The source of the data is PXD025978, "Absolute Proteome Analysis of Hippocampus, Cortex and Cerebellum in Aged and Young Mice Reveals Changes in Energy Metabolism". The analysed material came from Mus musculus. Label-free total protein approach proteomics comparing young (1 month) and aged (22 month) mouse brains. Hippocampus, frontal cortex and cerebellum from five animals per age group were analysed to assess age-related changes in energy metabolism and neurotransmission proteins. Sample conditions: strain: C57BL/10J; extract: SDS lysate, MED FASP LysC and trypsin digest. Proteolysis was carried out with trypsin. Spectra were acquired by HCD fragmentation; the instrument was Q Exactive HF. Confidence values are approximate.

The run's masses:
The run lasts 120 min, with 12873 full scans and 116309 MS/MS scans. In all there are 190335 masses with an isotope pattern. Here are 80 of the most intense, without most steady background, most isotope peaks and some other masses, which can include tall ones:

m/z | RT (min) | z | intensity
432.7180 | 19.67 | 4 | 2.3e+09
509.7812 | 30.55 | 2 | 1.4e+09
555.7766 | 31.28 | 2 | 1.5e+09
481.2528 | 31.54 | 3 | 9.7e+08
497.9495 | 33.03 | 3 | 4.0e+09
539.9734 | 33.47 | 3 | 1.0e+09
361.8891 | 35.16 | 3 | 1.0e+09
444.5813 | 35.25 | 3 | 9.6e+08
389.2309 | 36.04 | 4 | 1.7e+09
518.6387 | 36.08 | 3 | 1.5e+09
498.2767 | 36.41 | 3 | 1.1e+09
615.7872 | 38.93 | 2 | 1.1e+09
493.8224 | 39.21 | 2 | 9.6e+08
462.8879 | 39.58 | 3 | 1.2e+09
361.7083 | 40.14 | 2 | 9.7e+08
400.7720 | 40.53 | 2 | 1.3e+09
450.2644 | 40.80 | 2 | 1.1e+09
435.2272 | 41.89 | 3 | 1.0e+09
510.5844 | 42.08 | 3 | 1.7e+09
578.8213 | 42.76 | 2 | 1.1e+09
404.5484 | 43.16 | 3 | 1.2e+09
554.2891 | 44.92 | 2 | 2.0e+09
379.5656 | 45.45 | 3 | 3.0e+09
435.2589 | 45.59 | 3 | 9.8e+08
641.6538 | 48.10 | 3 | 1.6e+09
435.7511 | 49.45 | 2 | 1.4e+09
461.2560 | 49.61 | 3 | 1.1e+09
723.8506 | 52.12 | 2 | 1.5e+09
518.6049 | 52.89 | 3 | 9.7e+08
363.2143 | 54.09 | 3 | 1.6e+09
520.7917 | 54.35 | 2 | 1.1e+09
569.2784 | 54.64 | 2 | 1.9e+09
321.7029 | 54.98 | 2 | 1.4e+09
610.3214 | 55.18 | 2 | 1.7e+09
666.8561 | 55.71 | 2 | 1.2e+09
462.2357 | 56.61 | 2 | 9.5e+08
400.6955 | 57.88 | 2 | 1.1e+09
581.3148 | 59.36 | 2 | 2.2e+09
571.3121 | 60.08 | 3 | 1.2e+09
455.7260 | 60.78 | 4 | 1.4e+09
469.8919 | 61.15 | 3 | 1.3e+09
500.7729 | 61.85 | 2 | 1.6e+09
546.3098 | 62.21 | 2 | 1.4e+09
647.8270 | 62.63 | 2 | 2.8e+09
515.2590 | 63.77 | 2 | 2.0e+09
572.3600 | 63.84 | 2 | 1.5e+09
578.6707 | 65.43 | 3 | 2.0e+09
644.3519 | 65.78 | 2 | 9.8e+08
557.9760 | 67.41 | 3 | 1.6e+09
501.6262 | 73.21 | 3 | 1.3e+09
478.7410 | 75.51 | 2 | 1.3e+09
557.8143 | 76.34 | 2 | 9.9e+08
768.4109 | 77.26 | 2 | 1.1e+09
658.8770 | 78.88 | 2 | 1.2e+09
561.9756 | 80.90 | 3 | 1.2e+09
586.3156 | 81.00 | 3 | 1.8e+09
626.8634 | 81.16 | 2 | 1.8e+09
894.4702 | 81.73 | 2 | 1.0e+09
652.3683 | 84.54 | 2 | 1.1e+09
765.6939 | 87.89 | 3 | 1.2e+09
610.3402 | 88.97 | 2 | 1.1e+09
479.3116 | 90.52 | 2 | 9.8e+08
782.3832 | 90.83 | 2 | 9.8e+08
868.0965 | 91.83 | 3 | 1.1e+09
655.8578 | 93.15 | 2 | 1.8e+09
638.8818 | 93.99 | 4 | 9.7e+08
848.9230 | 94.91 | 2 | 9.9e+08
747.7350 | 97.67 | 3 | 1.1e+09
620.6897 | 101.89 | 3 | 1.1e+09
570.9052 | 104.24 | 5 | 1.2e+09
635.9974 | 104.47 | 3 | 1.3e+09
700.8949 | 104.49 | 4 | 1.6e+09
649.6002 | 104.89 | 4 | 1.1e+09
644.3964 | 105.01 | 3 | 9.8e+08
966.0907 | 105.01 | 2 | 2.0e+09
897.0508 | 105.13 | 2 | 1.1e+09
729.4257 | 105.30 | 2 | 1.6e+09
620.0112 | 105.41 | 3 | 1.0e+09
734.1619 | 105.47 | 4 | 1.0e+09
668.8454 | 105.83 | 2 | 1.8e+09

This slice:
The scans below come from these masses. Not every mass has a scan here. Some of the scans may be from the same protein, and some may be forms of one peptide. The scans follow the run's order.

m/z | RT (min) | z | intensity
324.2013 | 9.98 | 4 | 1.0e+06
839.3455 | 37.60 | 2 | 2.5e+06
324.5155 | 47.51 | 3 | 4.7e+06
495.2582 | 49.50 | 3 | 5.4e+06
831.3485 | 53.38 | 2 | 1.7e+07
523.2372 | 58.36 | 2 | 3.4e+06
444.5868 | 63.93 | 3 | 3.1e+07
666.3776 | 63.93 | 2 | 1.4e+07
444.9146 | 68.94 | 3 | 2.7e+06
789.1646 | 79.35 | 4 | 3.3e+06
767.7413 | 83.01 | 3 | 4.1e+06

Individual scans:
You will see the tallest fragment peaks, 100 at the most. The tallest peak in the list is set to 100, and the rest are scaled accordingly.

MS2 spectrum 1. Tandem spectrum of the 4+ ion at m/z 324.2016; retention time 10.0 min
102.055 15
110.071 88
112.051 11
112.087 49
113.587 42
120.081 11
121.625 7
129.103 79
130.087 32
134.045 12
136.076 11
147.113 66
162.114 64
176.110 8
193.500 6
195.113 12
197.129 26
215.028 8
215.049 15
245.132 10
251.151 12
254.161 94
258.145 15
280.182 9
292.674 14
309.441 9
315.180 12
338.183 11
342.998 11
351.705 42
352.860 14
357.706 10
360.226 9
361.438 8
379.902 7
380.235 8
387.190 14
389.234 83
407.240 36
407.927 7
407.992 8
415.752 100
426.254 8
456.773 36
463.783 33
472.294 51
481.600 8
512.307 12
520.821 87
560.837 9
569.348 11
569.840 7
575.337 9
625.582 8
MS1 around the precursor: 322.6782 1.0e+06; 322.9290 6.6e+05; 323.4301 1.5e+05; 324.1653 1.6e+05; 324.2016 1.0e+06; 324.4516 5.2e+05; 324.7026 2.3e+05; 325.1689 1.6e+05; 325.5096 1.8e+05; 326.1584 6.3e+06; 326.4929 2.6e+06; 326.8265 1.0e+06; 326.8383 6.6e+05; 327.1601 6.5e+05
Matched peaks: 112.087 (Imm-R-NH3), 129.103 (y1-H2O), 130.087 (y1-NH3), 147.113 (y1), 176.110 (b3²⁺), 195.113 (internal PP), 254.161 (b2), 357.706 (y6-NH3²⁺), 379.902 (y10³⁺), 380.235 (y10³⁺ 13C), 407.240 (y7-NH3²⁺), 415.752 (y7²⁺), 463.783 (y8-NH3²⁺), 472.294 (y8²⁺), 512.307 (y9-NH3²⁺), 520.821 (y9²⁺), 560.837 (y10-NH3²⁺), 569.348 (y10²⁺)
Best candidate: RPPLVRQGRSK (confidence 85%); else other (confidence 15%)

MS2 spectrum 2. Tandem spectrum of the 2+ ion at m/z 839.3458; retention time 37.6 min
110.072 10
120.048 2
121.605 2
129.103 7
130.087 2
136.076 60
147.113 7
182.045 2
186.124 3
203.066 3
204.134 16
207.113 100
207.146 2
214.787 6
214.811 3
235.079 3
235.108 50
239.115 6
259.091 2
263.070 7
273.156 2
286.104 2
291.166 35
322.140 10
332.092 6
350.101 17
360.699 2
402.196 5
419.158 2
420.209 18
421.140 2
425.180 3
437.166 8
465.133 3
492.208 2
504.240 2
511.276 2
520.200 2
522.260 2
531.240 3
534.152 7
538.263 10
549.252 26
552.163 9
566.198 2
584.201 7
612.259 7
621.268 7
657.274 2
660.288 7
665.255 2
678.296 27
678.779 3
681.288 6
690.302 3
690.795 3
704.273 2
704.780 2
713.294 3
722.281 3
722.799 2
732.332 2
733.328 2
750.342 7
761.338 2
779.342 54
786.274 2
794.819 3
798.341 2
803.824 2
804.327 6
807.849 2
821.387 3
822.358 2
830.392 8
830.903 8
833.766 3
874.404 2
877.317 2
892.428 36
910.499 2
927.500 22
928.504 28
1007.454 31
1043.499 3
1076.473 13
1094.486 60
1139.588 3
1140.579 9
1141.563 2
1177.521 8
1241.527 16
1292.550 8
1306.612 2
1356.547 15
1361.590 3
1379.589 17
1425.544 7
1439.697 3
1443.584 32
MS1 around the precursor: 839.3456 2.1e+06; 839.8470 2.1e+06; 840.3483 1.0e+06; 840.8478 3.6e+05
Matched peaks: 129.103 (y1-H2O), 130.087 (y1-NH3), 136.076 (Imm-Y), 147.113 (y1), 186.124 (y2-H2O), 203.066 (internal SD), 204.134 (y2), 207.113 (a2), 235.108 (b2), 259.091 (internal EE), 263.070 (internal DM[+15.9949]), 273.156 (y3-H2O), 291.166 (y3), 322.140 (b3), 332.092 (internal SDM[+15.9949]-H2O), 350.101 (internal SDM[+15.9949]), 402.196 (y4-H2O), 419.158 (b4-H2O), 420.209 (y4), 437.166 (b4), 465.133 (internal DM[+15.9949]SD), 531.240 (y5-H2O), 549.252 (y5), 566.198 (b5-H2O), 584.201 (b5), 612.259 (y11-H2O²⁺), 621.268 (y11²⁺), 660.288 (y6-H2O), 678.296 (y6), 678.779 (y12²⁺), 713.294 (y13-H2O²⁺), 761.338 (y7-H2O), 779.342 (y7), 794.819 (y14-H2O²⁺), 803.824 (y14²⁺), 892.428 (y8), 1007.454 (y9), 1076.473 (y10-H2O), 1094.486 (y10), 1177.521 (y11-CH4SO), 1241.527 (y11), 1292.550 (y12-CH4SO), 1356.547 (y12), 1379.589 (y13-CH4SO), 1443.584 (y13)
Best candidate: AYSDM[+15.9949]SDLTEEESGK (confidence 99%)

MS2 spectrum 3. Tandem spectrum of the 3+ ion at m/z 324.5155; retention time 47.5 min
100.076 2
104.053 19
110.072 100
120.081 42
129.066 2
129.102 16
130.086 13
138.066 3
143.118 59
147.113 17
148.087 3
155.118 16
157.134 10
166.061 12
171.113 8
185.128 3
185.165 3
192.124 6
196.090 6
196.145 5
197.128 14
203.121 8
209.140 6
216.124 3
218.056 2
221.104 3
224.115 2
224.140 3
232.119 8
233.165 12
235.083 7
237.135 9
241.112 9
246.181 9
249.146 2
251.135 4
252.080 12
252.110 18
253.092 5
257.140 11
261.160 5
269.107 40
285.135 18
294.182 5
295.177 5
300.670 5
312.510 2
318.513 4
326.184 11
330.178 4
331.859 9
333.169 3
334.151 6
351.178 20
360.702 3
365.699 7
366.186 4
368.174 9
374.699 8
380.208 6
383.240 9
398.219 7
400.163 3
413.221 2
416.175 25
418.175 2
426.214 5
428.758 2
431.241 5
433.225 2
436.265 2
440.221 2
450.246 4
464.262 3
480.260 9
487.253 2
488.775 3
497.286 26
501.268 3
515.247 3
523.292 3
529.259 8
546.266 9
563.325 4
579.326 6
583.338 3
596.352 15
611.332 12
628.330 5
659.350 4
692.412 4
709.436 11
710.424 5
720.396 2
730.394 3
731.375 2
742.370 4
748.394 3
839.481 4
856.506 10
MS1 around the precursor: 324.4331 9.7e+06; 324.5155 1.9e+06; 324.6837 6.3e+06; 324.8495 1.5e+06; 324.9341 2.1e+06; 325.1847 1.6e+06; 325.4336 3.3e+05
Matched peaks: 110.072 (Imm-H), 120.081 (Imm-F), 129.102 (y1-H2O), 130.086 (y1-NH3), 147.113 (y1), 216.124 (y3²⁺), 224.140 (b2-H2O), 294.182 (y2), 295.177 (b3-H2O), 318.513 (parent-H2O³⁺), 330.178 (y5²⁺), 365.699 (y6²⁺), 400.163 (internal DHF), 413.221 (b7²⁺), 431.241 (y3), 523.292 (b5-H2O), 546.266 (y4), 659.350 (y5), 730.394 (y6)
Best candidate: QLALDHFK (confidence 99%)

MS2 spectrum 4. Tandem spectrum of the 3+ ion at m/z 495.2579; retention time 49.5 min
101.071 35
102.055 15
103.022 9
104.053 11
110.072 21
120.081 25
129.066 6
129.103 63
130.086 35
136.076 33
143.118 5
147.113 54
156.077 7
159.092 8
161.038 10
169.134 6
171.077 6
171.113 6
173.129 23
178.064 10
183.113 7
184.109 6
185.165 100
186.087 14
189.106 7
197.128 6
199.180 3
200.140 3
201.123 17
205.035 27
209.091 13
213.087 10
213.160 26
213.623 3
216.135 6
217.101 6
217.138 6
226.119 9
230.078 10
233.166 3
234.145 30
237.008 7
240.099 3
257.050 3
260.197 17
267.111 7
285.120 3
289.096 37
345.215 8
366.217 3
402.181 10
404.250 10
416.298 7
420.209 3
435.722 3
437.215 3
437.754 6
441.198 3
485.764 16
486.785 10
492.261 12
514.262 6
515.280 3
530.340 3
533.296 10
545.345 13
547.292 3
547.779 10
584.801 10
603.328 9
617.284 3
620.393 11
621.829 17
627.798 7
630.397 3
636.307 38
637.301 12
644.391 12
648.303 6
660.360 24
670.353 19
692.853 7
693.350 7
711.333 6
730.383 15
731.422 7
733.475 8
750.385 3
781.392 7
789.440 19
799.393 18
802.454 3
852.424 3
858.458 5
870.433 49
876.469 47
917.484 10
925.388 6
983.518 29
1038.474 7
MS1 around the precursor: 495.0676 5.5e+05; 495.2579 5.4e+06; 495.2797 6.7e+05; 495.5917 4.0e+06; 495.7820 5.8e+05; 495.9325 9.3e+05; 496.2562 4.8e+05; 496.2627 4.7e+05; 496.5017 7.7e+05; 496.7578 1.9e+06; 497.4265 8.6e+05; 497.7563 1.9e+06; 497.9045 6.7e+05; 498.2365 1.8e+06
Matched peaks: 101.071 (Imm-Q), 102.055 (Imm-E), 110.072 (Imm-H), 129.103 (y1-H2O), 130.086 (y1-NH3), 147.113 (y1), 185.165 (a2), 213.160 (b2), 216.135 (y2-H2O), 234.145 (y2), 289.096 (internal CGQ), 402.181 (internal LCGQ), 404.250 (y4), 435.722 (y8²⁺), 437.215 (internal HEGI), 492.261 (y9²⁺), 515.280 (y5-H2O), 533.296 (y5), 547.292 (y10-H2O²⁺), 547.779 (y10-NH3²⁺), 584.801 (y11²⁺), 627.798 (y12-NH3²⁺), 636.307 (y12²⁺), 670.353 (y6), 692.853 (y13²⁺), 693.350 (y13²⁺ 13C), 781.392 (y7-H2O), 799.393 (y7), 852.424 (y8-H2O), 870.433 (y8), 983.518 (y9)
Best candidate: VLCGQLAEHEGISK (confidence 99%)

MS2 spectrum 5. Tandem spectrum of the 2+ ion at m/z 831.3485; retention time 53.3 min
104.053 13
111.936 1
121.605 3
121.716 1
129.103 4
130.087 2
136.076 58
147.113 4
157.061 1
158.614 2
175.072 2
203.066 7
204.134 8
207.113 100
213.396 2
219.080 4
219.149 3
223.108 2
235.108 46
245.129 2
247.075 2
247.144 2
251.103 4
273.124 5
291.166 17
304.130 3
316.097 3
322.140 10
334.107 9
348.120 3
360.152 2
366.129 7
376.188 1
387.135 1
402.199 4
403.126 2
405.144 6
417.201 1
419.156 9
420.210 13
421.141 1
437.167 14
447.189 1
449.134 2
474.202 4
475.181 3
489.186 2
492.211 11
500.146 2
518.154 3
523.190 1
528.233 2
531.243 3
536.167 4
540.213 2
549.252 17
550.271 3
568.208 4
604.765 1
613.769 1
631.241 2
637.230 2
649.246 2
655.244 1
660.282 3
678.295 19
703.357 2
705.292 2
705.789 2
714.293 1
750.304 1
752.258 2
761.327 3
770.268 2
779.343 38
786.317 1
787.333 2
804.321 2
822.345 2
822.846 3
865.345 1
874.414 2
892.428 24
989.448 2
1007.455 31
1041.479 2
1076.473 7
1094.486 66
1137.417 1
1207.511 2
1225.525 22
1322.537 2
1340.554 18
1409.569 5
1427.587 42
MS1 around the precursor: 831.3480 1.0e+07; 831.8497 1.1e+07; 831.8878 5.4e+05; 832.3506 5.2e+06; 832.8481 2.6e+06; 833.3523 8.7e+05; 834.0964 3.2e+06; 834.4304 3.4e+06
Compared with scan 2, this peptide measures about 15.99 Da lighter. The peaks in common include that scan's y3, y4, y5, y6, y7, y8, y9 and y10. Shifted by that mass: scan 2's b5 to 568.208, y11 to 1225.525, y12 to 1340.554, y13 to 1427.587.
Matched peaks: 104.053 (Imm-M), 129.103 (y1-H2O), 130.087 (y1-NH3), 136.076 (Imm-Y), 147.113 (y1), 175.072 (internal SD-CO), 203.066 (internal SD), 204.134 (y2), 207.113 (a2), 219.080 (internal MS), 223.108 (internal YS-CO), 235.108 (b2), 247.075 (internal DM), 251.103 (internal YS), 291.166 (y3), 304.130 (b3-H2O), 316.097 (internal SDM-H2O), 322.140 (b3), 334.107 (internal SDM), 348.120 (internal YSD-H2O), 366.129 (internal YSD), 402.199 (y4-H2O), 417.201 (internal SDLT), 419.156 (b4-H2O), 420.210 (y4), 421.141 (internal SDMS), 437.167 (b4), 447.189 (internal MSDL), 449.134 (internal DMSD), 489.186 (internal TEEE), 531.243 (y5-H2O), 540.213 (a5), 549.252 (y5), 568.208 (b5), 637.230 (b6-H2O), 655.244 (b6), 660.282 (y6-H2O), 678.295 (y6), 705.292 (y13-H2O²⁺), 705.789 (y13-NH3²⁺), 714.293 (y13²⁺), 752.258 (b7-H2O), 761.327 (y7-H2O), 770.268 (b7), 779.343 (y7), 822.345 (parent-H2O²⁺), 822.846 (parent-H2O²⁺ 13C), 865.345 (b8-H2O), 874.414 (y8-H2O), 892.428 (y8), 989.448 (y9-H2O), 1007.455 (y9), 1076.473 (y10-H2O), 1094.486 (y10), 1207.511 (y11-H2O), 1225.525 (y11), 1322.537 (y12-H2O), 1340.554 (y12), 1409.569 (y13-H2O), 1427.587 (y13)
Best candidate: AYSDMSDLTEEESGK (confidence 99%)

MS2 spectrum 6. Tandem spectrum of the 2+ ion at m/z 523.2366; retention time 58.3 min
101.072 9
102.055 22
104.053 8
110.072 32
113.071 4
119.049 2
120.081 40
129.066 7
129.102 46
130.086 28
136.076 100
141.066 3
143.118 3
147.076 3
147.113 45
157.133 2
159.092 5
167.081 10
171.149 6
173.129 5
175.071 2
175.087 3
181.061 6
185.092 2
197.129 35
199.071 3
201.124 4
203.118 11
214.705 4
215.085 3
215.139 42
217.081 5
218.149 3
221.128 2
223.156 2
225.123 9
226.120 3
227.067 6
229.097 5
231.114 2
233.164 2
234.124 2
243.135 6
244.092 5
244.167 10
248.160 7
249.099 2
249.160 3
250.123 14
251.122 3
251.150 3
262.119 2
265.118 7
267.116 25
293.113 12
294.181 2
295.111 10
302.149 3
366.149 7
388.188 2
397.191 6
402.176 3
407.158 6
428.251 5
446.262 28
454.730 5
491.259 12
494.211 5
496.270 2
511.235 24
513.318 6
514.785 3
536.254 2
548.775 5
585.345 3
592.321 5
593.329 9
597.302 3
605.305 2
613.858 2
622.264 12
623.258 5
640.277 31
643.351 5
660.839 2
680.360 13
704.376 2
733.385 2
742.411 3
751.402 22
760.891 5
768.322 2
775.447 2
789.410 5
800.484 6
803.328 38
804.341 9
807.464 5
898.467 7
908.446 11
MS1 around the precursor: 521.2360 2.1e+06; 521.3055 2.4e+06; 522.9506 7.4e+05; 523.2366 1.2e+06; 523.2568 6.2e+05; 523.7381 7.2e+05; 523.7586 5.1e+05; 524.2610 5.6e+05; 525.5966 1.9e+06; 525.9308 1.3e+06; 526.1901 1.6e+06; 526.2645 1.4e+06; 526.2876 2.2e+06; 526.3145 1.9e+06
Matched peaks: 102.055 (a1), 120.081 (Imm-F), 129.102 (y1-H2O), 130.086 (y1-NH3), 136.076 (Imm-Y), 147.113 (y1), 215.139 (a2), 225.123 (b2-H2O), 234.124 (internal NF-CO), 243.135 (b2), 244.092 (internal EN), 250.123 (y2), 262.119 (internal NF), 265.118 (internal YE-CO), 293.113 (internal YE), 388.188 (b3-H2O), 397.191 (y3), 402.176 (y6²⁺), 407.158 (internal YEN), 494.211 (y4-NH3), 511.235 (y4), 622.264 (y5-H2O), 623.258 (y5-NH3), 640.277 (y5)
Best candidate: ELYENFCK (confidence 99%)
Probable second peptide in the scan: M[+15.9949]FASFPTTK, 2+, precursor 523.26. Ions: 248.160 (y2), 295.111 (b2), 366.149 (b3), 446.262 (y4), 593.329 (y5), 680.360 (y6), 751.402 (y7), 898.467 (y8)

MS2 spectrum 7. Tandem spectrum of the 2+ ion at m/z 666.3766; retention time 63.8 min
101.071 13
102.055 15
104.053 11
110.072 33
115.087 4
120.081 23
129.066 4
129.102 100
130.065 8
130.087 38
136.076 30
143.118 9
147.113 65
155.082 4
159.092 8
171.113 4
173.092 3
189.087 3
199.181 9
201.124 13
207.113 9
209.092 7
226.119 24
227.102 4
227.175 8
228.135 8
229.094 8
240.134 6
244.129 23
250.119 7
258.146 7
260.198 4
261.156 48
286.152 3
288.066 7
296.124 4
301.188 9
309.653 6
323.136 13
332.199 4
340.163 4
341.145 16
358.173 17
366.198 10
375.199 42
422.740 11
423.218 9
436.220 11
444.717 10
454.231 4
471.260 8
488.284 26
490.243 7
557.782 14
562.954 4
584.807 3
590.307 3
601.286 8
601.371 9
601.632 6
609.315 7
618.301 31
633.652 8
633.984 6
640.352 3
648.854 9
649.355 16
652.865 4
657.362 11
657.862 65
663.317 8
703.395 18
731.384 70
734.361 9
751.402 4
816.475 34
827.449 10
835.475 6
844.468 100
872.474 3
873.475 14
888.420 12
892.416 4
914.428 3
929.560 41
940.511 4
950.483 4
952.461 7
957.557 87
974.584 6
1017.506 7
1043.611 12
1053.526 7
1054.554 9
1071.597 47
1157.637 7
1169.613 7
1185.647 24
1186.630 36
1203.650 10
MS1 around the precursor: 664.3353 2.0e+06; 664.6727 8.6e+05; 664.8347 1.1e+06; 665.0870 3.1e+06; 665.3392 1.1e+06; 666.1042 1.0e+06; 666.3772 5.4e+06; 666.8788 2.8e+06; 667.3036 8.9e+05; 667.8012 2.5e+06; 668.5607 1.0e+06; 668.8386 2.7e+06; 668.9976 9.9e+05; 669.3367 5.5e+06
Matched peaks: 101.071 (Imm-Q), 102.055 (Imm-E), 120.081 (Imm-F), 129.102 (y1-H2O), 130.087 (y1-NH3), 147.113 (y1), 199.181 (internal LL-CO), 227.175 (internal LL), 228.135 (internal LN), 229.094 (internal NN), 244.129 (y2-NH3), 261.156 (y2), 286.152 (b2), 301.188 (y5²⁺), 309.653 (b5²⁺), 358.173 (y3-NH3), 366.198 (b6²⁺), 375.199 (y3), 422.740 (b7²⁺), 471.260 (y4-NH3), 488.284 (y4), 490.243 (b4), 584.807 (b10-NH3²⁺), 590.307 (a5), 601.371 (y5), 618.301 (b5), 657.362 (parent-H2O²⁺), 657.862 (parent-NH3²⁺), 703.395 (a6), 731.384 (b6), 816.475 (a7), 827.449 (b7-NH3), 844.468 (b7), 929.560 (a8), 957.557 (b8), 1071.597 (b9), 1157.637 (y10-H2O), 1185.647 (b10)
Best candidate: REGFQLLLNNK (confidence 99%)

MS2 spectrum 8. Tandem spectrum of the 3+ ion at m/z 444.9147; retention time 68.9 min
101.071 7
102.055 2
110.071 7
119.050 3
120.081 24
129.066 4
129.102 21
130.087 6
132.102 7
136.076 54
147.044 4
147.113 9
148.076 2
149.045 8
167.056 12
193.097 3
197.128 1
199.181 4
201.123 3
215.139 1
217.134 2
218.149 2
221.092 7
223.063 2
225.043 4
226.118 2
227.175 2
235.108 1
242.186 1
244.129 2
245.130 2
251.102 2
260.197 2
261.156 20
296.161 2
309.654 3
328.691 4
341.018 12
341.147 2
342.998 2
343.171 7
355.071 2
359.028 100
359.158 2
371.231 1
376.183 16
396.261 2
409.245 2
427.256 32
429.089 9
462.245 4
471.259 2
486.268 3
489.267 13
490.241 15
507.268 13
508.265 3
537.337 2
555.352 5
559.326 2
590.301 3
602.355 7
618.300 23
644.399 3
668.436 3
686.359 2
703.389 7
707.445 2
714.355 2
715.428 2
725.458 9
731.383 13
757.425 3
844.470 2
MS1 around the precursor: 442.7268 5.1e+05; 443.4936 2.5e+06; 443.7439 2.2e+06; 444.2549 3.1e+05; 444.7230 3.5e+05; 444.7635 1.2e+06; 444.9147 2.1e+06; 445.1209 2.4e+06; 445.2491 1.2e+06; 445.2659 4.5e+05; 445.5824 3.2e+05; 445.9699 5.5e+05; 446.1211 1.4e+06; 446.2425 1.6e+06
Against scan 7, this peptide measures about 0.98 Da heavier. Recurring here: scan 7's b4, b5, b5²⁺, b6, b7, y1 and y2. Moved by the same mass: scan 7's y3 to 376.183, y4 to 489.267, y5 to 602.355.
Matched peaks: 101.071 (Imm-Q), 102.055 (Imm-E), 120.081 (Imm-F), 129.102 (y1-H2O), 130.087 (y1-NH3), 147.113 (y1), 244.129 (y2-NH3), 261.156 (y2), 309.654 (b5²⁺), 343.171 (b3), 359.158 (y3-NH3), 376.183 (y3), 462.245 (a4), 471.259 (y4-H2O), 489.267 (y4), 490.241 (b4), 590.301 (a5), 602.355 (y5), 618.300 (b5), 703.389 (a6), 714.355 (b6-NH3), 731.383 (b6), 844.470 (b7)
Best candidate: REGFQLLLN[+0.9840]NK (confidence 98%)

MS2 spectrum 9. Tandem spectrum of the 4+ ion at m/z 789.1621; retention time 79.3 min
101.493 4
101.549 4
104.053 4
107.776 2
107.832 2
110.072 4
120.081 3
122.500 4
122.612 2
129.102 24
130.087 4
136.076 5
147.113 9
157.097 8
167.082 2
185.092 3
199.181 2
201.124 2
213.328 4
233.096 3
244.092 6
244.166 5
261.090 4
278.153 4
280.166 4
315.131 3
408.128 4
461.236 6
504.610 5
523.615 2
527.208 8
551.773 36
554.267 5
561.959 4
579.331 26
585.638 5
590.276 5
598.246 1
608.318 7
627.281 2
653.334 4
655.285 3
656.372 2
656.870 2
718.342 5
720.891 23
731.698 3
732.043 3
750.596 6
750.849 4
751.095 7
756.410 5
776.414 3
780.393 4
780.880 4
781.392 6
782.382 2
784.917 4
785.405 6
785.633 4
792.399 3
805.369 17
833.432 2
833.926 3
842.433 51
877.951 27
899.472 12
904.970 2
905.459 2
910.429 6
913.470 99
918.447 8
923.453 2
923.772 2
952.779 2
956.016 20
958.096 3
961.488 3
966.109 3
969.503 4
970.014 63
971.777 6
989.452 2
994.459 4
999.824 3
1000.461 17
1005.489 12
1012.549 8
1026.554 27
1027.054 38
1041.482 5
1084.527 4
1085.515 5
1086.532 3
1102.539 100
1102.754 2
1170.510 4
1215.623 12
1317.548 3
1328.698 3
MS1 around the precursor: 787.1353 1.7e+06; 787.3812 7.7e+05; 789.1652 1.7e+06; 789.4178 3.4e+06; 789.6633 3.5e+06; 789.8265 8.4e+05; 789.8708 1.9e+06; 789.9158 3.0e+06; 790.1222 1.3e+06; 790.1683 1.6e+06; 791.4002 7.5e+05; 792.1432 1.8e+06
Matched peaks: 120.081 (Imm-F), 129.102 (y1-H2O), 130.087 (y1-NH3), 147.113 (y1), 157.097 (internal PS-CO), 167.082 (internal PS-H2O), 185.092 (internal PS), 201.124 (internal VT), 244.092 (internal AGD), 315.131 (internal QEG), 461.236 (y4), 504.610 (b14³⁺), 523.615 (b15³⁺), 527.208 (internal PGEAGD), 551.773 (y10²⁺), 561.959 (b16³⁺), 579.331 (b10²⁺), 585.638 (b17³⁺), 590.276 (y5), 608.318 (y11²⁺), 653.334 (b6-NH3), 656.372 (b12²⁺), 656.870 (b12²⁺ 13C), 718.342 (y6), 720.891 (b13²⁺), 756.410 (b14²⁺), 776.414 (b15-NH3²⁺), 784.917 (b15²⁺), 805.369 (y7), 833.432 (b16-H2O²⁺), 833.926 (b16-NH3²⁺), 842.433 (b16²⁺), 877.951 (b17²⁺), 913.470 (b18²⁺), 918.447 (y8), 970.014 (b19²⁺), 1005.489 (y9), 1026.554 (b20²⁺), 1027.054 (b20²⁺ 13C), 1084.527 (y10-H2O), 1085.515 (y10-NH3), 1102.539 (y10), 1215.623 (y11), 1328.698 (y12)
Best candidate: GRQVTQFRAIPGEAGDAAILPSLSQEGQEK (confidence 99%)

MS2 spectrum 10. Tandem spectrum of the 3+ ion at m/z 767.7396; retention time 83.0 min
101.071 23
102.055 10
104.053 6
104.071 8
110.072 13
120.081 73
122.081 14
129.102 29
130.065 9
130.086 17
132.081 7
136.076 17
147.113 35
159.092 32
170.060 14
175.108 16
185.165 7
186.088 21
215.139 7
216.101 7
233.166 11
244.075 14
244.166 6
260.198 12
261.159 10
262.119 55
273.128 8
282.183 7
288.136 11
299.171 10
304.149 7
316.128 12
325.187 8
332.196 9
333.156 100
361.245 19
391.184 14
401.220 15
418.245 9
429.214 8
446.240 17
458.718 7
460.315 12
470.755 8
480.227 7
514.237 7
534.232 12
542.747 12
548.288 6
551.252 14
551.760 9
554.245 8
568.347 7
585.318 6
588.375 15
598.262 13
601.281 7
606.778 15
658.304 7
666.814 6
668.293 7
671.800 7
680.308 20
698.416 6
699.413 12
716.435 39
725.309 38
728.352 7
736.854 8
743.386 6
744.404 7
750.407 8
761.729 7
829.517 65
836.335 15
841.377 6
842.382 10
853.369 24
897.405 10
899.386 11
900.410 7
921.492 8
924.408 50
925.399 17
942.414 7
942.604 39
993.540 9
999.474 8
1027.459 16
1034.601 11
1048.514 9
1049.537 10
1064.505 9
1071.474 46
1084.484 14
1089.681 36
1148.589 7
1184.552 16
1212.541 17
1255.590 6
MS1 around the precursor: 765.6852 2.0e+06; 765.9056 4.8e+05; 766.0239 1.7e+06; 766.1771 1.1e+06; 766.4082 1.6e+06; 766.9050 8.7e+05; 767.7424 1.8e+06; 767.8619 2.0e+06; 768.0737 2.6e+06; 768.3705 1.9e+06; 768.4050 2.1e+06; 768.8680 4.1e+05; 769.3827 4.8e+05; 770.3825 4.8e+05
Matched peaks: 101.071 (Imm-Q), 102.055 (Imm-E), 120.081 (Imm-F), 129.102 (y1-H2O), 130.086 (y1-NH3), 147.113 (y1), 159.092 (Imm-W), 186.088 (internal GQ), 215.139 (internal TL), 233.166 (internal FL-CO), 260.198 (y2), 261.159 (internal FL), 288.136 (a2), 316.128 (b2), 333.156 (internal GQF), 361.245 (y3), 446.240 (internal GQFL), 460.315 (y4), 514.237 (b9²⁺), 534.232 (b10-NH3²⁺), 542.747 (b10²⁺), 588.375 (y5), 598.262 (b11-NH3²⁺), 601.281 (b4), 606.778 (b11²⁺), 658.304 (b5), 671.800 (b12-NH3²⁺), 680.308 (b12²⁺), 698.416 (y6-H2O), 699.413 (y6-NH3), 716.435 (y6), 736.854 (b13²⁺), 761.729 (parent-H2O³⁺), 829.517 (y7), 842.382 (b7), 899.386 (b8), 942.604 (y8), 993.540 (y18²⁺), 999.474 (a9), 1027.459 (b9), 1049.537 (y19-NH3²⁺), 1084.484 (b10), 1089.681 (y9), 1184.552 (a11), 1212.541 (b11)
Best candidate: WEERGPSGQGQFLIQQVTLK (confidence 99%)

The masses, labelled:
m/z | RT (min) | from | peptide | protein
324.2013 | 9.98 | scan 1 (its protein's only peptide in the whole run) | RPPLVRQGRSK | Rell2 (rests on one peptide)
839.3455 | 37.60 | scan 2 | AYSDM[+15.9949]SDLTEEESGK | Rmdn3
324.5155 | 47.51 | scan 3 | QLALDHFK | Atl3
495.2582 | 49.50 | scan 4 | VLCGQLAEHEGISK | Rmdn3
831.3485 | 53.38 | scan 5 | AYSDMSDLTEEESGK | Rmdn3
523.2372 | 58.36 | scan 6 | ELYENFCK | Atl3
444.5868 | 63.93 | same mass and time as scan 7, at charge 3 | REGFQLLLNNK | Rmdn3
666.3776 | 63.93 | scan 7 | REGFQLLLNNK | Rmdn3
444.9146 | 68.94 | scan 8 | REGFQLLLN[+0.9840]NK | Rmdn3
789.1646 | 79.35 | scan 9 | GRQVTQFRAIPGEAGDAAILPSLSQEGQEK | Rmdn3
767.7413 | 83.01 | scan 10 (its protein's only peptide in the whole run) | WEERGPSGQGQFLIQQVTLK | Mogs (rests on one peptide)

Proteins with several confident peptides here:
- Scans 2, 4, 5, 7, 8 and 9: 4 peptides of Regulator of microtubule dynamics protein 3 (Rmdn3, Q3UJU9). These scans cover residues 60-89, 258-268, 284-298 and 328-341 of its 470 residues.
- Scans 3 and 6: 2 peptides of Atlastin-3 (Atl3, Q91YH5). These scans cover residues 392-399 and 423-430 of its 541 residues.